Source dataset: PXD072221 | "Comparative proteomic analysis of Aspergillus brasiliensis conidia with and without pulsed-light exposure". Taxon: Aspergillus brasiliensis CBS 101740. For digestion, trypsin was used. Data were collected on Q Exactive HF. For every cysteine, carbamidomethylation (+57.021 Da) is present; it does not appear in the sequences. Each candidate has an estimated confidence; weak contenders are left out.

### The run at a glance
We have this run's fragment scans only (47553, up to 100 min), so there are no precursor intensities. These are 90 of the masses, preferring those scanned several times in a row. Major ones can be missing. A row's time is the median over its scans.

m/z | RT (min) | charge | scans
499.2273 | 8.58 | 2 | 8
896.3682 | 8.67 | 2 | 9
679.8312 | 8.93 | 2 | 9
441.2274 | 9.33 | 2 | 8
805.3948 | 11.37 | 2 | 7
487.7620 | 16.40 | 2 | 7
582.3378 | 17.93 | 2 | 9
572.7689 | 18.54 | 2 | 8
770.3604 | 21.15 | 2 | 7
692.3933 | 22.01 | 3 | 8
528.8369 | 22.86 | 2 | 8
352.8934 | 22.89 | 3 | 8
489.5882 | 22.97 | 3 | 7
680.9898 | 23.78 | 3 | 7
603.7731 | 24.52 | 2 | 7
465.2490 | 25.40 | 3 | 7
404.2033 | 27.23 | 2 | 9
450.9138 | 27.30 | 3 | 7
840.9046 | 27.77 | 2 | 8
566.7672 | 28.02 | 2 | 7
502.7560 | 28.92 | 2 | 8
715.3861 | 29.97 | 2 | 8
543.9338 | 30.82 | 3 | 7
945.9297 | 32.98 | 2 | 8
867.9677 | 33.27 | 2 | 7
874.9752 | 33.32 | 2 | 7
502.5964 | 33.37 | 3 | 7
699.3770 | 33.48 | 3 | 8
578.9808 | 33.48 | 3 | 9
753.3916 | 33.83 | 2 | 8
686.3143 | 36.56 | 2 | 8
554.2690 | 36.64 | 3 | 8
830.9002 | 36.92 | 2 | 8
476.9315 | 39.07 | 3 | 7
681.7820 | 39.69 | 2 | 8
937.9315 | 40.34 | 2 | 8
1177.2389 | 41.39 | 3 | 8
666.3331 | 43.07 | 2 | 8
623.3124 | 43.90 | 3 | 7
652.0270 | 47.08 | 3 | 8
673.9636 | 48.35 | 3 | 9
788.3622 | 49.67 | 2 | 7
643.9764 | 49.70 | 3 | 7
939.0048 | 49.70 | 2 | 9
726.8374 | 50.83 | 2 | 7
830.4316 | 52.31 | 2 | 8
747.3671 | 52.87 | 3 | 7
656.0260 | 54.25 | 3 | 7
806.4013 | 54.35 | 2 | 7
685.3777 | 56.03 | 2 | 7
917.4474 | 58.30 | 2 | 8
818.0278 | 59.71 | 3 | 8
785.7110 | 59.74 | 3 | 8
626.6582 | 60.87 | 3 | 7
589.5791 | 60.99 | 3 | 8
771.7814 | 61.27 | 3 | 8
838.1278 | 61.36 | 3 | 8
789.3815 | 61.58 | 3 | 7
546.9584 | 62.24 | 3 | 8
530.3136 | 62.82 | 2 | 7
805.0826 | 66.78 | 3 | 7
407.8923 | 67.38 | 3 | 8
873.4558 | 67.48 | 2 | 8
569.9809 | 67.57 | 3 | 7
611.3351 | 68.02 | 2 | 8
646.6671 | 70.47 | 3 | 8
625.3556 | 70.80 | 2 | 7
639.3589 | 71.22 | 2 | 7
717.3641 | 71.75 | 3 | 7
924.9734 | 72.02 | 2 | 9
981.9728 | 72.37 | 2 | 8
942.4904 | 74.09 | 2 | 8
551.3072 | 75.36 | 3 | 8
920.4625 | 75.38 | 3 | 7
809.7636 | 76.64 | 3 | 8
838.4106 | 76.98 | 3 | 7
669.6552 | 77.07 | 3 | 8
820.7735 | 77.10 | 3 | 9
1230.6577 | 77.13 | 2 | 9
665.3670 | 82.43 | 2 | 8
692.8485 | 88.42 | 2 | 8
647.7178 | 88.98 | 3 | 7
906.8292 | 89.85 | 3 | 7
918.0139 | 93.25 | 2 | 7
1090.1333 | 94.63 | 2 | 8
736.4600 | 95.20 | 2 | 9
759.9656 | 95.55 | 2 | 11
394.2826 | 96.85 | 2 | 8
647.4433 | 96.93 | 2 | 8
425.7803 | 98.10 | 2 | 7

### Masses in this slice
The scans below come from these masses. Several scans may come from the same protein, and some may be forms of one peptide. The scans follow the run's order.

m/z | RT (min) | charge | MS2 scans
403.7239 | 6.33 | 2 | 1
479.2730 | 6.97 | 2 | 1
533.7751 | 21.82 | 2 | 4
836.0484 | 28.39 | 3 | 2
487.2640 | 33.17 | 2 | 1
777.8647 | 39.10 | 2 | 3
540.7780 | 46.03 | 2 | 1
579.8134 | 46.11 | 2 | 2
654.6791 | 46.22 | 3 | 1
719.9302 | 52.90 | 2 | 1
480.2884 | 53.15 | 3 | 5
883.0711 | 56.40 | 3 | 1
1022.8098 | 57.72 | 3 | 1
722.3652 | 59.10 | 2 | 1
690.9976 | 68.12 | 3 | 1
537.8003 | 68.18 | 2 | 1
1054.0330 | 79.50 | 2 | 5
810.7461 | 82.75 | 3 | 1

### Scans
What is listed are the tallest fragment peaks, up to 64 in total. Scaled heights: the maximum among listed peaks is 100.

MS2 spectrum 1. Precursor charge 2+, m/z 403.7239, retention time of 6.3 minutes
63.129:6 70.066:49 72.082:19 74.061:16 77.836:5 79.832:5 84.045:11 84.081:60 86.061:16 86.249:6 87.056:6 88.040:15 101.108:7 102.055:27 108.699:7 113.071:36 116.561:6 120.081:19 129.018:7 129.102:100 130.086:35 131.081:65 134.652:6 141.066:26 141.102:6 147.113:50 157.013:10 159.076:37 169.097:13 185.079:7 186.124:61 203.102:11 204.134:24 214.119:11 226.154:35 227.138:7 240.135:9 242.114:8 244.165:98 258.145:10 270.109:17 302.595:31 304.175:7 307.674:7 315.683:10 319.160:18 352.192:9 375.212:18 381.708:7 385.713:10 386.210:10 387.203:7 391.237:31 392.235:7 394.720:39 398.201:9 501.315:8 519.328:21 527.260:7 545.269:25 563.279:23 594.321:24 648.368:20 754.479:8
Fragment annotation: 147.113 is y1 +K; 244.165 is y2 +P; 391.237 is y3 +F; 519.328 is y4 +K; 648.368 is y5 +E; 375.212 is y6^2 +T; 159.076 is b2 +GT; 563.279 is b5 +EKF; 129.102 is y1-H2O; 130.086 is y1-NH3; 226.154 is y2-H2O; 227.138 is y2-NH3; 501.315 is y4-H2O; 315.683 is y5-H2O^2; 141.066 is b2-H2O; 270.109 is b3-H2O; 398.201 is b4-H2O; 545.269 is b5-H2O; 131.081 is a2; 394.720 is parent-H2O^2; 240.135 is internal-EK-H2O; 258.145 is internal-EK; 70.066 is imm. P; 74.061 is imm. T; 84.045 is imm. E-H2O; 84.081 is imm. K-NH3; 101.108 is imm. K; 102.055 is imm. E; 120.081 is imm. F
Candidate: GTEKFPK
Chance of being right: 0.99
From: D-xylose reductase [NAD(P)H] (ASPBRDRAFT_174976, A0A1L9UR43)

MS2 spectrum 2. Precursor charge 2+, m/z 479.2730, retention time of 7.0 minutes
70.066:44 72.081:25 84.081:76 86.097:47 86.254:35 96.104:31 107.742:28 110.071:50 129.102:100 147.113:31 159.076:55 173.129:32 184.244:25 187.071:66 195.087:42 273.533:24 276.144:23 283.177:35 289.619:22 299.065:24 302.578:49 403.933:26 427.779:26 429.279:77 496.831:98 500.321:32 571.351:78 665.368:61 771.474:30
Fragment annotation: 147.113 is y1 +K; 429.279 is y4 +PGK; 500.321 is y5 +A; 571.351 is y6 +A; 771.474 is y8 +SL; 187.071 is b2 +DA; 129.102 is y1-H2O; 159.076 is a2; 283.177 is internal-PGK; 70.066 is imm. P; 84.081 is imm. K-NH3; 86.097 is imm. L/I
Candidate: DASLAAPGKK
Chance of being right: 0.99
From: AB hydrolase-1 domain-containing protein (ASPBRDRAFT_118648, A0A1L9UTB7)

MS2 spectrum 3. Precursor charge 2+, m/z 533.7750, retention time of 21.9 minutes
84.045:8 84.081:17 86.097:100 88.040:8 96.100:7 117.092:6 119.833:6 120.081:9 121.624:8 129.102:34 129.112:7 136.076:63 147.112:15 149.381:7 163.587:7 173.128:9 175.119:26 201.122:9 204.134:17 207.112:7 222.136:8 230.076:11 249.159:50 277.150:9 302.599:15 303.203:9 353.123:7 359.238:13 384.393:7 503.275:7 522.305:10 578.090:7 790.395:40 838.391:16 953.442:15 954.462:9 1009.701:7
Fragment annotation: 147.112 is y1 +K; 204.134 is y2 +G; 303.203 is y3 +V; 503.275 is y5 +EA; 790.395 is y8 +GTE; 953.442 is y9 +Y; 277.150 is b2 +IY; 129.102 is y1-H2O; 249.159 is a2; 84.045 is imm. E-H2O; 84.081 is imm. K-NH3; 86.097 is imm. L/I; 136.076 is imm. Y
Candidate: IYGTEEAVGK
Chance of being right: 0.99
From: D-xylose reductase [NAD(P)H] (ASPBRDRAFT_174976, A0A1L9UR43)

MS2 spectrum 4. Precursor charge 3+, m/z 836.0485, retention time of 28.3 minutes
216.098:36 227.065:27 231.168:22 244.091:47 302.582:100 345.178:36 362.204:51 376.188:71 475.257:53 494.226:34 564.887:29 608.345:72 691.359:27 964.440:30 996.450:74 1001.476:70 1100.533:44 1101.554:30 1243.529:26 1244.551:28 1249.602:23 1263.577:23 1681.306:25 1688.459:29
Fragment annotation: 494.226 is y4; 1001.476 is y8; 1100.533 is y9 +V; 1263.577 is y10 +Y; 244.091 is b2 +NE; 1243.529 is b12; 227.065 is b2-NH3; 216.098 is a2
Candidate: NESGKPAVEDTDYVDTYKAM(ox)EK
Chance of being right: 0.60
Could also be: another sequence or form (0.40)
From: D-xylose reductase [NAD(P)H] (ASPBRDRAFT_174976, A0A1L9UR43), if the peptide is right

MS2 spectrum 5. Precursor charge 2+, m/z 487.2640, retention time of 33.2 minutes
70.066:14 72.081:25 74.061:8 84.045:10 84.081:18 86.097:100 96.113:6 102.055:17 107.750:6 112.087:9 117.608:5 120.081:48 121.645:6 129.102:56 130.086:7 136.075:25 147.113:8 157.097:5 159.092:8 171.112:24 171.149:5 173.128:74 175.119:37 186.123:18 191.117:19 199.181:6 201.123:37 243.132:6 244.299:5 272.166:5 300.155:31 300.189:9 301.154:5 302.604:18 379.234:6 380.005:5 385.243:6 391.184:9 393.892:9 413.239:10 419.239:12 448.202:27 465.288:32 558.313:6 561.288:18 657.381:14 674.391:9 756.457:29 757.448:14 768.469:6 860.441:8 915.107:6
Fragment annotation: 391.184 is y3 +KDE; 448.202 is y4 +G; 561.288 is y5 +I; 860.441 is y8 +GEL; 171.112 is b2 +LG; 300.155 is b3 +E; 413.239 is b4 +L; 272.166 is a3; 385.243 is a4; 84.045 is imm. E-H2O; 84.081 is imm. K-NH3; 86.097 is imm. L/I; 102.055 is imm. E
Candidate: LGELIGKDE
Chance of being right: 0.99
From: AB hydrolase-1 domain-containing protein (ASPBRDRAFT_118648, A0A1L9UTB7)

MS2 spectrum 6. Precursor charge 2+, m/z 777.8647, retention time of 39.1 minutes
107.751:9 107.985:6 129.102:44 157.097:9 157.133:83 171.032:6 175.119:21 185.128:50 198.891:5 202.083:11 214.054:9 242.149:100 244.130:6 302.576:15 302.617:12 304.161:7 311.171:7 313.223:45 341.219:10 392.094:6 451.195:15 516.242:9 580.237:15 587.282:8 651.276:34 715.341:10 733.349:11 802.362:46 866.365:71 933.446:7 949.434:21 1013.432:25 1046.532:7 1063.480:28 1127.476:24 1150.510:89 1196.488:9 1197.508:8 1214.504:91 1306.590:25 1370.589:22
Fragment annotation: 175.119 is y1 +R; 304.161 is y2 +E; 451.195 is y3 +M(ox); 580.237 is y4 +E; 651.276 is y5 +A; 866.365 is y7 +SQ; 1013.432 is y8 +F; 1127.476 is y9 +N; 1214.504 is y10 +S; 1370.589 is y12 +GV; 185.128 is b2 +AI; 242.149 is b3 +G; 341.219 is b4 +V; 516.242 is y4-CH4SO; 802.362 is y7-CH4SO; 949.434 is y8-CH4SO; 1063.480 is y9-CH4SO; 1150.510 is y10-CH4SO; 1196.488 is y10-H2O; 733.349 is y13-H2O^2; 157.133 is a2; 313.223 is a4; 129.102 is internal-GV-CO; 157.097 is internal-GV; 202.083 is internal-SN; 244.130 is internal-GVS
Candidate: AIGVSNFSQAEM(ox)ER
Chance of being right: 0.99
From: D-xylose reductase [NAD(P)H] (ASPBRDRAFT_174976, A0A1L9UR43)

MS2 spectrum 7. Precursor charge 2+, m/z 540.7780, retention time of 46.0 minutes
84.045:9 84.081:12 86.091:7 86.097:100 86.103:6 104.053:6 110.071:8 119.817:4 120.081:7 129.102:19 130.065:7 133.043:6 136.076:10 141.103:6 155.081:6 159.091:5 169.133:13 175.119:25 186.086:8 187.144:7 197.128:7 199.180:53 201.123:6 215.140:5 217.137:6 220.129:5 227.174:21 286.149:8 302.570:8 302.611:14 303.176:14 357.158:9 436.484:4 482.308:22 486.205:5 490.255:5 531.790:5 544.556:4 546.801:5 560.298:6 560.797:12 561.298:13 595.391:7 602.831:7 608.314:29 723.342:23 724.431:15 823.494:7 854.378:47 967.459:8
Fragment annotation: 175.119 is y1 +R; 303.176 is y2 +Q; 608.314 is y5 +SAF; 723.342 is y6 +D; 854.378 is y7 +M; 967.459 is y8 +L; 227.174 is b2 +IL; 286.149 is y2-NH3; 199.180 is a2; 84.045 is imm. Q-NH3; 86.097 is imm. L/I; 104.053 is imm. M; 120.081 is imm. F
Candidate: ILMDSAFQR
Chance of being right: 0.99
From: cAMP-dependent protein kinase regulatory subunit (ASPBRDRAFT_43348, A0A1L9UJU7)

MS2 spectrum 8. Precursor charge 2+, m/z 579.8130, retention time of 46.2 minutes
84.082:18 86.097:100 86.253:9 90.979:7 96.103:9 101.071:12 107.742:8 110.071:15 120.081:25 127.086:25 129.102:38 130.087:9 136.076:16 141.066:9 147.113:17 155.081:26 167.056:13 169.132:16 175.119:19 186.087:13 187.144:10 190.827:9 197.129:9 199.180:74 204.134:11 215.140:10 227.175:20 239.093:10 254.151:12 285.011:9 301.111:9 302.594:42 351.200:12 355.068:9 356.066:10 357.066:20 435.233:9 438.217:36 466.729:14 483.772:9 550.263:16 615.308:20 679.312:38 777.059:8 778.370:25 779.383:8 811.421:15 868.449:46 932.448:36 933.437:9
Fragment annotation: 175.119 is y1 +R; 435.233 is y3 +IM(ox); 550.263 is y4 +D; 679.312 is y5 +E; 778.370 is y6 +V; 438.217 is y7^2 +P; 932.448 is y8 +G; 466.729 is y8^2; 227.175 is b2 +LL; 615.308 is y5-CH4SO; 868.449 is y8-CH4SO; 199.180 is a2; 254.151 is internal-GPV; 86.097 is imm. L/I
Candidate: LLGPVEDIM(ox)R
Chance of being right: 0.99
From: cAMP-dependent protein kinase regulatory subunit (ASPBRDRAFT_43348, A0A1L9UJU7)

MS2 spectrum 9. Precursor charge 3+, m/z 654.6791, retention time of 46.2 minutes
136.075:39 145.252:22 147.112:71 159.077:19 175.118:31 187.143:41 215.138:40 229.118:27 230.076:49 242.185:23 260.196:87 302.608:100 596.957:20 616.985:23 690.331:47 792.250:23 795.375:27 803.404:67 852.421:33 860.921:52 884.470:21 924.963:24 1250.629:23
Fragment annotation: 147.112 is y1 +K; 260.196 is y2 +L; 690.331 is y6; 803.404 is y7 +L; 1250.629 is y11; 860.921 is y15^2; 924.963 is y16^2 +K; 242.185 is b2 +IK; 852.421 is y15-NH3^2; 229.118 is internal-LD; 230.076 is internal-DN
Candidate: IKDNLQGDFKLDAEDLK
Chance of being right: 0.90
From: D-xylose reductase [NAD(P)H] (ASPBRDRAFT_174976, A0A1L9UR43)

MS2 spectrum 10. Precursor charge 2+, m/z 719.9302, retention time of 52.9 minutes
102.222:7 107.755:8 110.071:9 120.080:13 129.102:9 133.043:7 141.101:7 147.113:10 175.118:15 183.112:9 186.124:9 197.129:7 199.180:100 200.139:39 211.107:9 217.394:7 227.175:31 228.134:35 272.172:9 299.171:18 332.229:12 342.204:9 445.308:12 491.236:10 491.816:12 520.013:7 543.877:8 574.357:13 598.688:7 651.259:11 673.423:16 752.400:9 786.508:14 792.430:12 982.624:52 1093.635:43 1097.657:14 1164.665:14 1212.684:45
Fragment annotation: 147.113 is y1 +K; 332.229 is y3 +GK; 445.308 is y4 +I; 574.357 is y5 +E; 673.423 is y6 +V; 786.508 is y7 +L; 982.624 is y9 +PV; 491.816 is y9^2; 1097.657 is y10 +D; 1212.684 is y11 +D; 227.175 is b2 +LI; 342.204 is b3 +D; 1164.665 is b11; 129.102 is y1-H2O; 199.180 is a2; 186.124 is internal-GK; 197.129 is internal-PV
Candidate: LIDDPVLVEIGKK
Chance of being right: 0.99
From: D-xylose reductase [NAD(P)H] (ASPBRDRAFT_174976, A0A1L9UR43)

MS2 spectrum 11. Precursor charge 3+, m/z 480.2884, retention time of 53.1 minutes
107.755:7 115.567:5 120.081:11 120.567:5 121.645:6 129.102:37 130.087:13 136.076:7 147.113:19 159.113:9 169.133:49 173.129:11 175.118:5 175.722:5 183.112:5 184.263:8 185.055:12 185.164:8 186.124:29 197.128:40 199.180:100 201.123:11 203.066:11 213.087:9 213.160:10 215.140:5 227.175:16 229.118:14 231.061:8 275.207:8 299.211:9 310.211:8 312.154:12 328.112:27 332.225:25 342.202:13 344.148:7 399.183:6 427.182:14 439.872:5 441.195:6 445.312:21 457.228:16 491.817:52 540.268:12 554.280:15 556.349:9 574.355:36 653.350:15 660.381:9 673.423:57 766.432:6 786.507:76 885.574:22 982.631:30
The same neutral mass as scan 10, in a different charge state and at about the same time. Recurring here: that scan's y1, y3, y4, y5, y6, y7, y9 and y9^2.
Fragment annotation: 147.113 is y1 +K; 275.207 is y2 +K; 332.225 is y3 +G; 445.312 is y4 +I; 574.355 is y5 +E; 673.423 is y6 +V; 786.507 is y7 +L; 885.574 is y8 +V; 982.631 is y9 +P; 491.817 is y9^2; 227.175 is b2 +LI; 342.202 is b3 +D; 457.228 is b4 +D; 554.280 is b5 +P; 653.350 is b6 +V; 766.432 is b7 +L; 129.102 is y1-H2O; 130.087 is y1-NH3; 556.349 is y5-H2O; 199.180 is a2; 169.133 is internal-PV-CO; 185.164 is internal-VL-CO; 186.124 is internal-GK; 197.128 is internal-PV; 201.123 is internal-ID-CO; 203.066 is internal-DD-CO; 213.087 is internal-DP; 213.160 is internal-VL; 229.118 is internal-ID; 231.061 is internal-DD; 310.211 is internal-PVL; 312.154 is internal-DPV; 328.112 is internal-DDP; 427.182 is internal-DDPV; 441.195 is internal-IDDP
Candidate: LIDDPVLVEIGKK
Chance of being right: 0.99
From: D-xylose reductase [NAD(P)H] (ASPBRDRAFT_174976, A0A1L9UR43)

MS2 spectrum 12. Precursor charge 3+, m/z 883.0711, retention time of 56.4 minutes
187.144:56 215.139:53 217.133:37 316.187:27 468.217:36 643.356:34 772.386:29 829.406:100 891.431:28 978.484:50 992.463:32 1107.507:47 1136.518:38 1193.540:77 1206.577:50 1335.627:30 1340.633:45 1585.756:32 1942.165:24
Fragment annotation: 772.386 is y7; 829.406 is y8 +G; 992.463 is y9 +Y; 1136.518 is y11 +GS; 1193.540 is y12 +G; 468.217 is b6-H2O
Candidate: SANAAAASSSTGSPFFGGSYGENSGPIR
Chance of being right: 0.90
From: cAMP-dependent protein kinase regulatory subunit (ASPBRDRAFT_43348, A0A1L9UJU7)

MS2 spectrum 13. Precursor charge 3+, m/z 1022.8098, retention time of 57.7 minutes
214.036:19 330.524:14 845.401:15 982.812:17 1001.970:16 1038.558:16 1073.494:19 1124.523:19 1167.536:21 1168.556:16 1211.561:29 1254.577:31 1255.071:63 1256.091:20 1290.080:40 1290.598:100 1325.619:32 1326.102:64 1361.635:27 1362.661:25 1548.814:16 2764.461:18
Fragment annotation: 1001.970 is y18^2; 1124.523 is y21^2 +TGS; 1211.561 is y23^2 +SS; 1255.071 is y24^2 +S; 1290.598 is y25^2 +A; 1326.102 is y26^2 +A; 1361.635 is y27^2 +A
Candidate: SANAAAASSSTGSPFFGGSYGEN(deam)SGPIRFNR isolated at M+1
Chance of being right: 0.25
Could also be: SANAAAASSSTGSPFFGGSYGENSGPIRFN(deam)R isolated at M+1 (0.20); SANAAAASSSTGSPFFGGSYGENSGPIRFNR isolated at M+2 (0.10); another sequence or form (0.45)
Deamidation and a 13C precursor both add about 1 Da.
From: cAMP-dependent protein kinase regulatory subunit (ASPBRDRAFT_43348, A0A1L9UJU7), if the peptide is right

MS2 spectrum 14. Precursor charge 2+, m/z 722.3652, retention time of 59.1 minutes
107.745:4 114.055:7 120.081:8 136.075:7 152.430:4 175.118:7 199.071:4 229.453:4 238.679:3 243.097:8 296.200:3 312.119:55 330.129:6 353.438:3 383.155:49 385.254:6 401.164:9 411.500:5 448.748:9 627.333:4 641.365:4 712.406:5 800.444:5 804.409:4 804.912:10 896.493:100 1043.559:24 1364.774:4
Fragment annotation: 175.118 is y1 +R; 385.254 is y3 +PL; 641.365 is y5 +QQ; 712.406 is y6 +A; 896.493 is y8 +PS; 448.748 is y8^2; 1043.559 is y9 +F; 114.055 is b1 +(ac)-A; 243.097 is b2 +E; 330.129 is b3 +S; 401.164 is b4 +A; 312.119 is b3-H2O; 383.155 is b4-H2O; 120.081 is imm. F
Candidate: (ac)-AESAFPSAQQPLR
Chance of being right: 0.99
From: cAMP-dependent protein kinase regulatory subunit (ASPBRDRAFT_43348, A0A1L9UJU7)

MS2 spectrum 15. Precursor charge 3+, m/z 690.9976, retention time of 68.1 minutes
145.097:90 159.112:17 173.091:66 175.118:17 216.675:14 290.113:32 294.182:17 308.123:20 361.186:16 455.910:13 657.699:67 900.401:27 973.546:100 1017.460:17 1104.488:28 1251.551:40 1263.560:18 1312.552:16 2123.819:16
Fragment annotation: 294.182 is y2 +FK; 1017.460 is y8; 1104.488 is y9 +S; 1251.551 is y10 +F; 900.401 is y15^2; 173.091 is b2 +TA; 145.097 is a2
Candidate: TAVSSNFLFSHLDDDQFK
Chance of being right: 0.90
From: cAMP-dependent protein kinase regulatory subunit (ASPBRDRAFT_43348, A0A1L9UJU7)

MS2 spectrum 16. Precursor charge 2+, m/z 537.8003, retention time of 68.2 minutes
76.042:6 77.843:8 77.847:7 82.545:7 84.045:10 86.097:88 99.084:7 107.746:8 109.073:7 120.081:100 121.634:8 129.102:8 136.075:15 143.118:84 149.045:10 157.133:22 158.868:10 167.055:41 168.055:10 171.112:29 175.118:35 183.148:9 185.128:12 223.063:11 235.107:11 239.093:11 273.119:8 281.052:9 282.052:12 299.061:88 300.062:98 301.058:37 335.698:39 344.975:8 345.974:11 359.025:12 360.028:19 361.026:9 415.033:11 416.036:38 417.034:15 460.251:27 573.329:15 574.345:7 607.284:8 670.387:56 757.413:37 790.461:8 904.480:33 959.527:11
Fragment annotation: 175.118 is y1 +R; 460.251 is y4 +GLD; 573.329 is y5 +L; 670.387 is y6 +P; 335.698 is y6^2; 757.413 is y7 +S; 904.480 is y8 +F; 171.112 is b2 +GI; 273.119 is y2-NH3; 143.118 is a2; 235.107 is internal-FS; 86.097 is imm. L/I; 120.081 is imm. F
Candidate: GIFSPLGLDR
Chance of being right: 0.99
From: AB hydrolase-1 domain-containing protein (ASPBRDRAFT_118648, A0A1L9UTB7)

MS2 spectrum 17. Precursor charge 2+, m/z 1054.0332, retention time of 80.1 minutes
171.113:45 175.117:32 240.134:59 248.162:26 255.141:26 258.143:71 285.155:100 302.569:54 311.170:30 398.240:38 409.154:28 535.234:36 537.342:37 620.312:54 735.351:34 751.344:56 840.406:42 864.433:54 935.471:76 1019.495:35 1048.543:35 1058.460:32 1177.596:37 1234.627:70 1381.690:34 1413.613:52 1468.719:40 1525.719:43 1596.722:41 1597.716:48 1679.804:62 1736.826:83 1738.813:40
Fragment annotation: 175.117 is y1 +R; 620.312 is y5; 751.344 is y6 +M; 864.433 is y7 +L; 935.471 is y8 +A; 1048.543 is y9 +L; 1177.596 is y10 +E; 1234.627 is y11 +G; 1381.690 is y12 +F; 1468.719 is y13 +S; 1525.719 is y14 +G; 1679.804 is y16 +PG; 840.406 is y16^2; 1736.826 is y17 +G; 171.113 is b2 +VA; 258.143 is b3 +S; 255.141 is y2-NH3; 240.134 is b3-H2O; 409.154 is internal-MYN
Candidate: VASIGPGGSFGELALMYNAPR
Chance of being right: 0.99
From: cAMP-dependent protein kinase regulatory subunit (ASPBRDRAFT_43348, A0A1L9UJU7)
Probable second peptide in the scan: LGNLIAIYDDNGISIDGDTK, charge 2, m/z 1054.03; its peaks: 285.155 is b3; 398.240 is b4; 535.234 is y5; 735.351 is y7; 1019.495 is y10; 1596.722 is y15

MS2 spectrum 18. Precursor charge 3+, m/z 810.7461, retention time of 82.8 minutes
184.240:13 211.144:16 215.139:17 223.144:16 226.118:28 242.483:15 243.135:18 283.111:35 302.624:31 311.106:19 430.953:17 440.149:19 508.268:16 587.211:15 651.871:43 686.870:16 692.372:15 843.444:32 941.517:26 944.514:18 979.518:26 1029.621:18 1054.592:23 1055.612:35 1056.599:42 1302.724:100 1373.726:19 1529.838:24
Fragment annotation: 692.372 is y5; 979.518 is y8 +SSL; 1302.724 is y11 +PLL; 651.871 is y11^2; 311.106 is b2 +M(ox)Y; 440.149 is b3 +E; 283.111 is a2
Candidate: M(ox)YEAFLEEVPLLSSLKPYER
Chance of being right: 0.90
From: cAMP-dependent protein kinase regulatory subunit (ASPBRDRAFT_43348, A0A1L9UJU7)

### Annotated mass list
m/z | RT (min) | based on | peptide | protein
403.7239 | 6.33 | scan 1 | GTEKFPK | D-xylose reductase [NAD(P)H] (A0A1L9UR43)
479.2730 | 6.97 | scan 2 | DASLAAPGKK | AB hydrolase-1 domain-containing protein (A0A1L9UTB7)
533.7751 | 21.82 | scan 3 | IYGTEEAVGK | D-xylose reductase [NAD(P)H] (A0A1L9UR43)
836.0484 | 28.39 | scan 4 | NESGKPAVEDTDYVDTYKAM(ox)EK (uncertain) | D-xylose reductase [NAD(P)H] (A0A1L9UR43), if the peptide is right
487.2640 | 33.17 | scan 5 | LGELIGKDE | AB hydrolase-1 domain-containing protein (A0A1L9UTB7)
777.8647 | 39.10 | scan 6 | AIGVSNFSQAEM(ox)ER | D-xylose reductase [NAD(P)H] (A0A1L9UR43)
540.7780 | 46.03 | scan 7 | ILMDSAFQR | cAMP-dependent protein kinase regulatory subunit (A0A1L9UJU7)
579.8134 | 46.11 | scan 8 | LLGPVEDIM(ox)R | cAMP-dependent protein kinase regulatory subunit (A0A1L9UJU7)
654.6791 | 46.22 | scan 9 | IKDNLQGDFKLDAEDLK | D-xylose reductase [NAD(P)H] (A0A1L9UR43)
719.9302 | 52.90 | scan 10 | LIDDPVLVEIGKK | D-xylose reductase [NAD(P)H] (A0A1L9UR43)
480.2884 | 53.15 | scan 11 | LIDDPVLVEIGKK | D-xylose reductase [NAD(P)H] (A0A1L9UR43)
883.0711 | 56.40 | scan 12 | SANAAAASSSTGSPFFGGSYGENSGPIR | cAMP-dependent protein kinase regulatory subunit (A0A1L9UJU7)
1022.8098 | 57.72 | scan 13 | SANAAAASSSTGSPFFGGSYGEN(deam)SGPIRFNR isolated at M+1 (only a guess) | cAMP-dependent protein kinase regulatory subunit (A0A1L9UJU7), if the peptide is right
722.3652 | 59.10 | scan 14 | (ac)-AESAFPSAQQPLR | cAMP-dependent protein kinase regulatory subunit (A0A1L9UJU7)
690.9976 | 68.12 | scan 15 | TAVSSNFLFSHLDDDQFK | cAMP-dependent protein kinase regulatory subunit (A0A1L9UJU7)
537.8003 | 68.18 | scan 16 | GIFSPLGLDR | AB hydrolase-1 domain-containing protein (A0A1L9UTB7)
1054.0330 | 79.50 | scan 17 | VASIGPGGSFGELALMYNAPR | cAMP-dependent protein kinase regulatory subunit (A0A1L9UJU7)
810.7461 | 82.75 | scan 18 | M(ox)YEAFLEEVPLLSSLKPYER | cAMP-dependent protein kinase regulatory subunit (A0A1L9UJU7)

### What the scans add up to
- Scans 1, 3, 6, 9, 10 and 11: 5 peptides of D-xylose reductase [NAD(P)H] (ASPBRDRAFT_174976, A0A1L9UR43). These scans cover residues 47-56, 114-120, 151-164, 222-234 and 264-280 of its 311 residues. Scan 4 may belong here too.
- Scans 2, 5 and 16: 3 peptides of AB hydrolase-1 domain-containing protein (ASPBRDRAFT_118648, A0A1L9UTB7). These scans cover residues 233-242, 393-402 and 516-524 of its 524 residues.
- Scans 7, 8, 12, 14, 15, 17 and 18: 7 peptides of cAMP-dependent protein kinase regulatory subunit (ASPBRDRAFT_43348, A0A1L9UJU7). These scans cover residues 2-14, 46-73, 153-170, 227-247, 271-279, 282-301 and 391-400 of its 411 residues. Scan 13 may belong here too.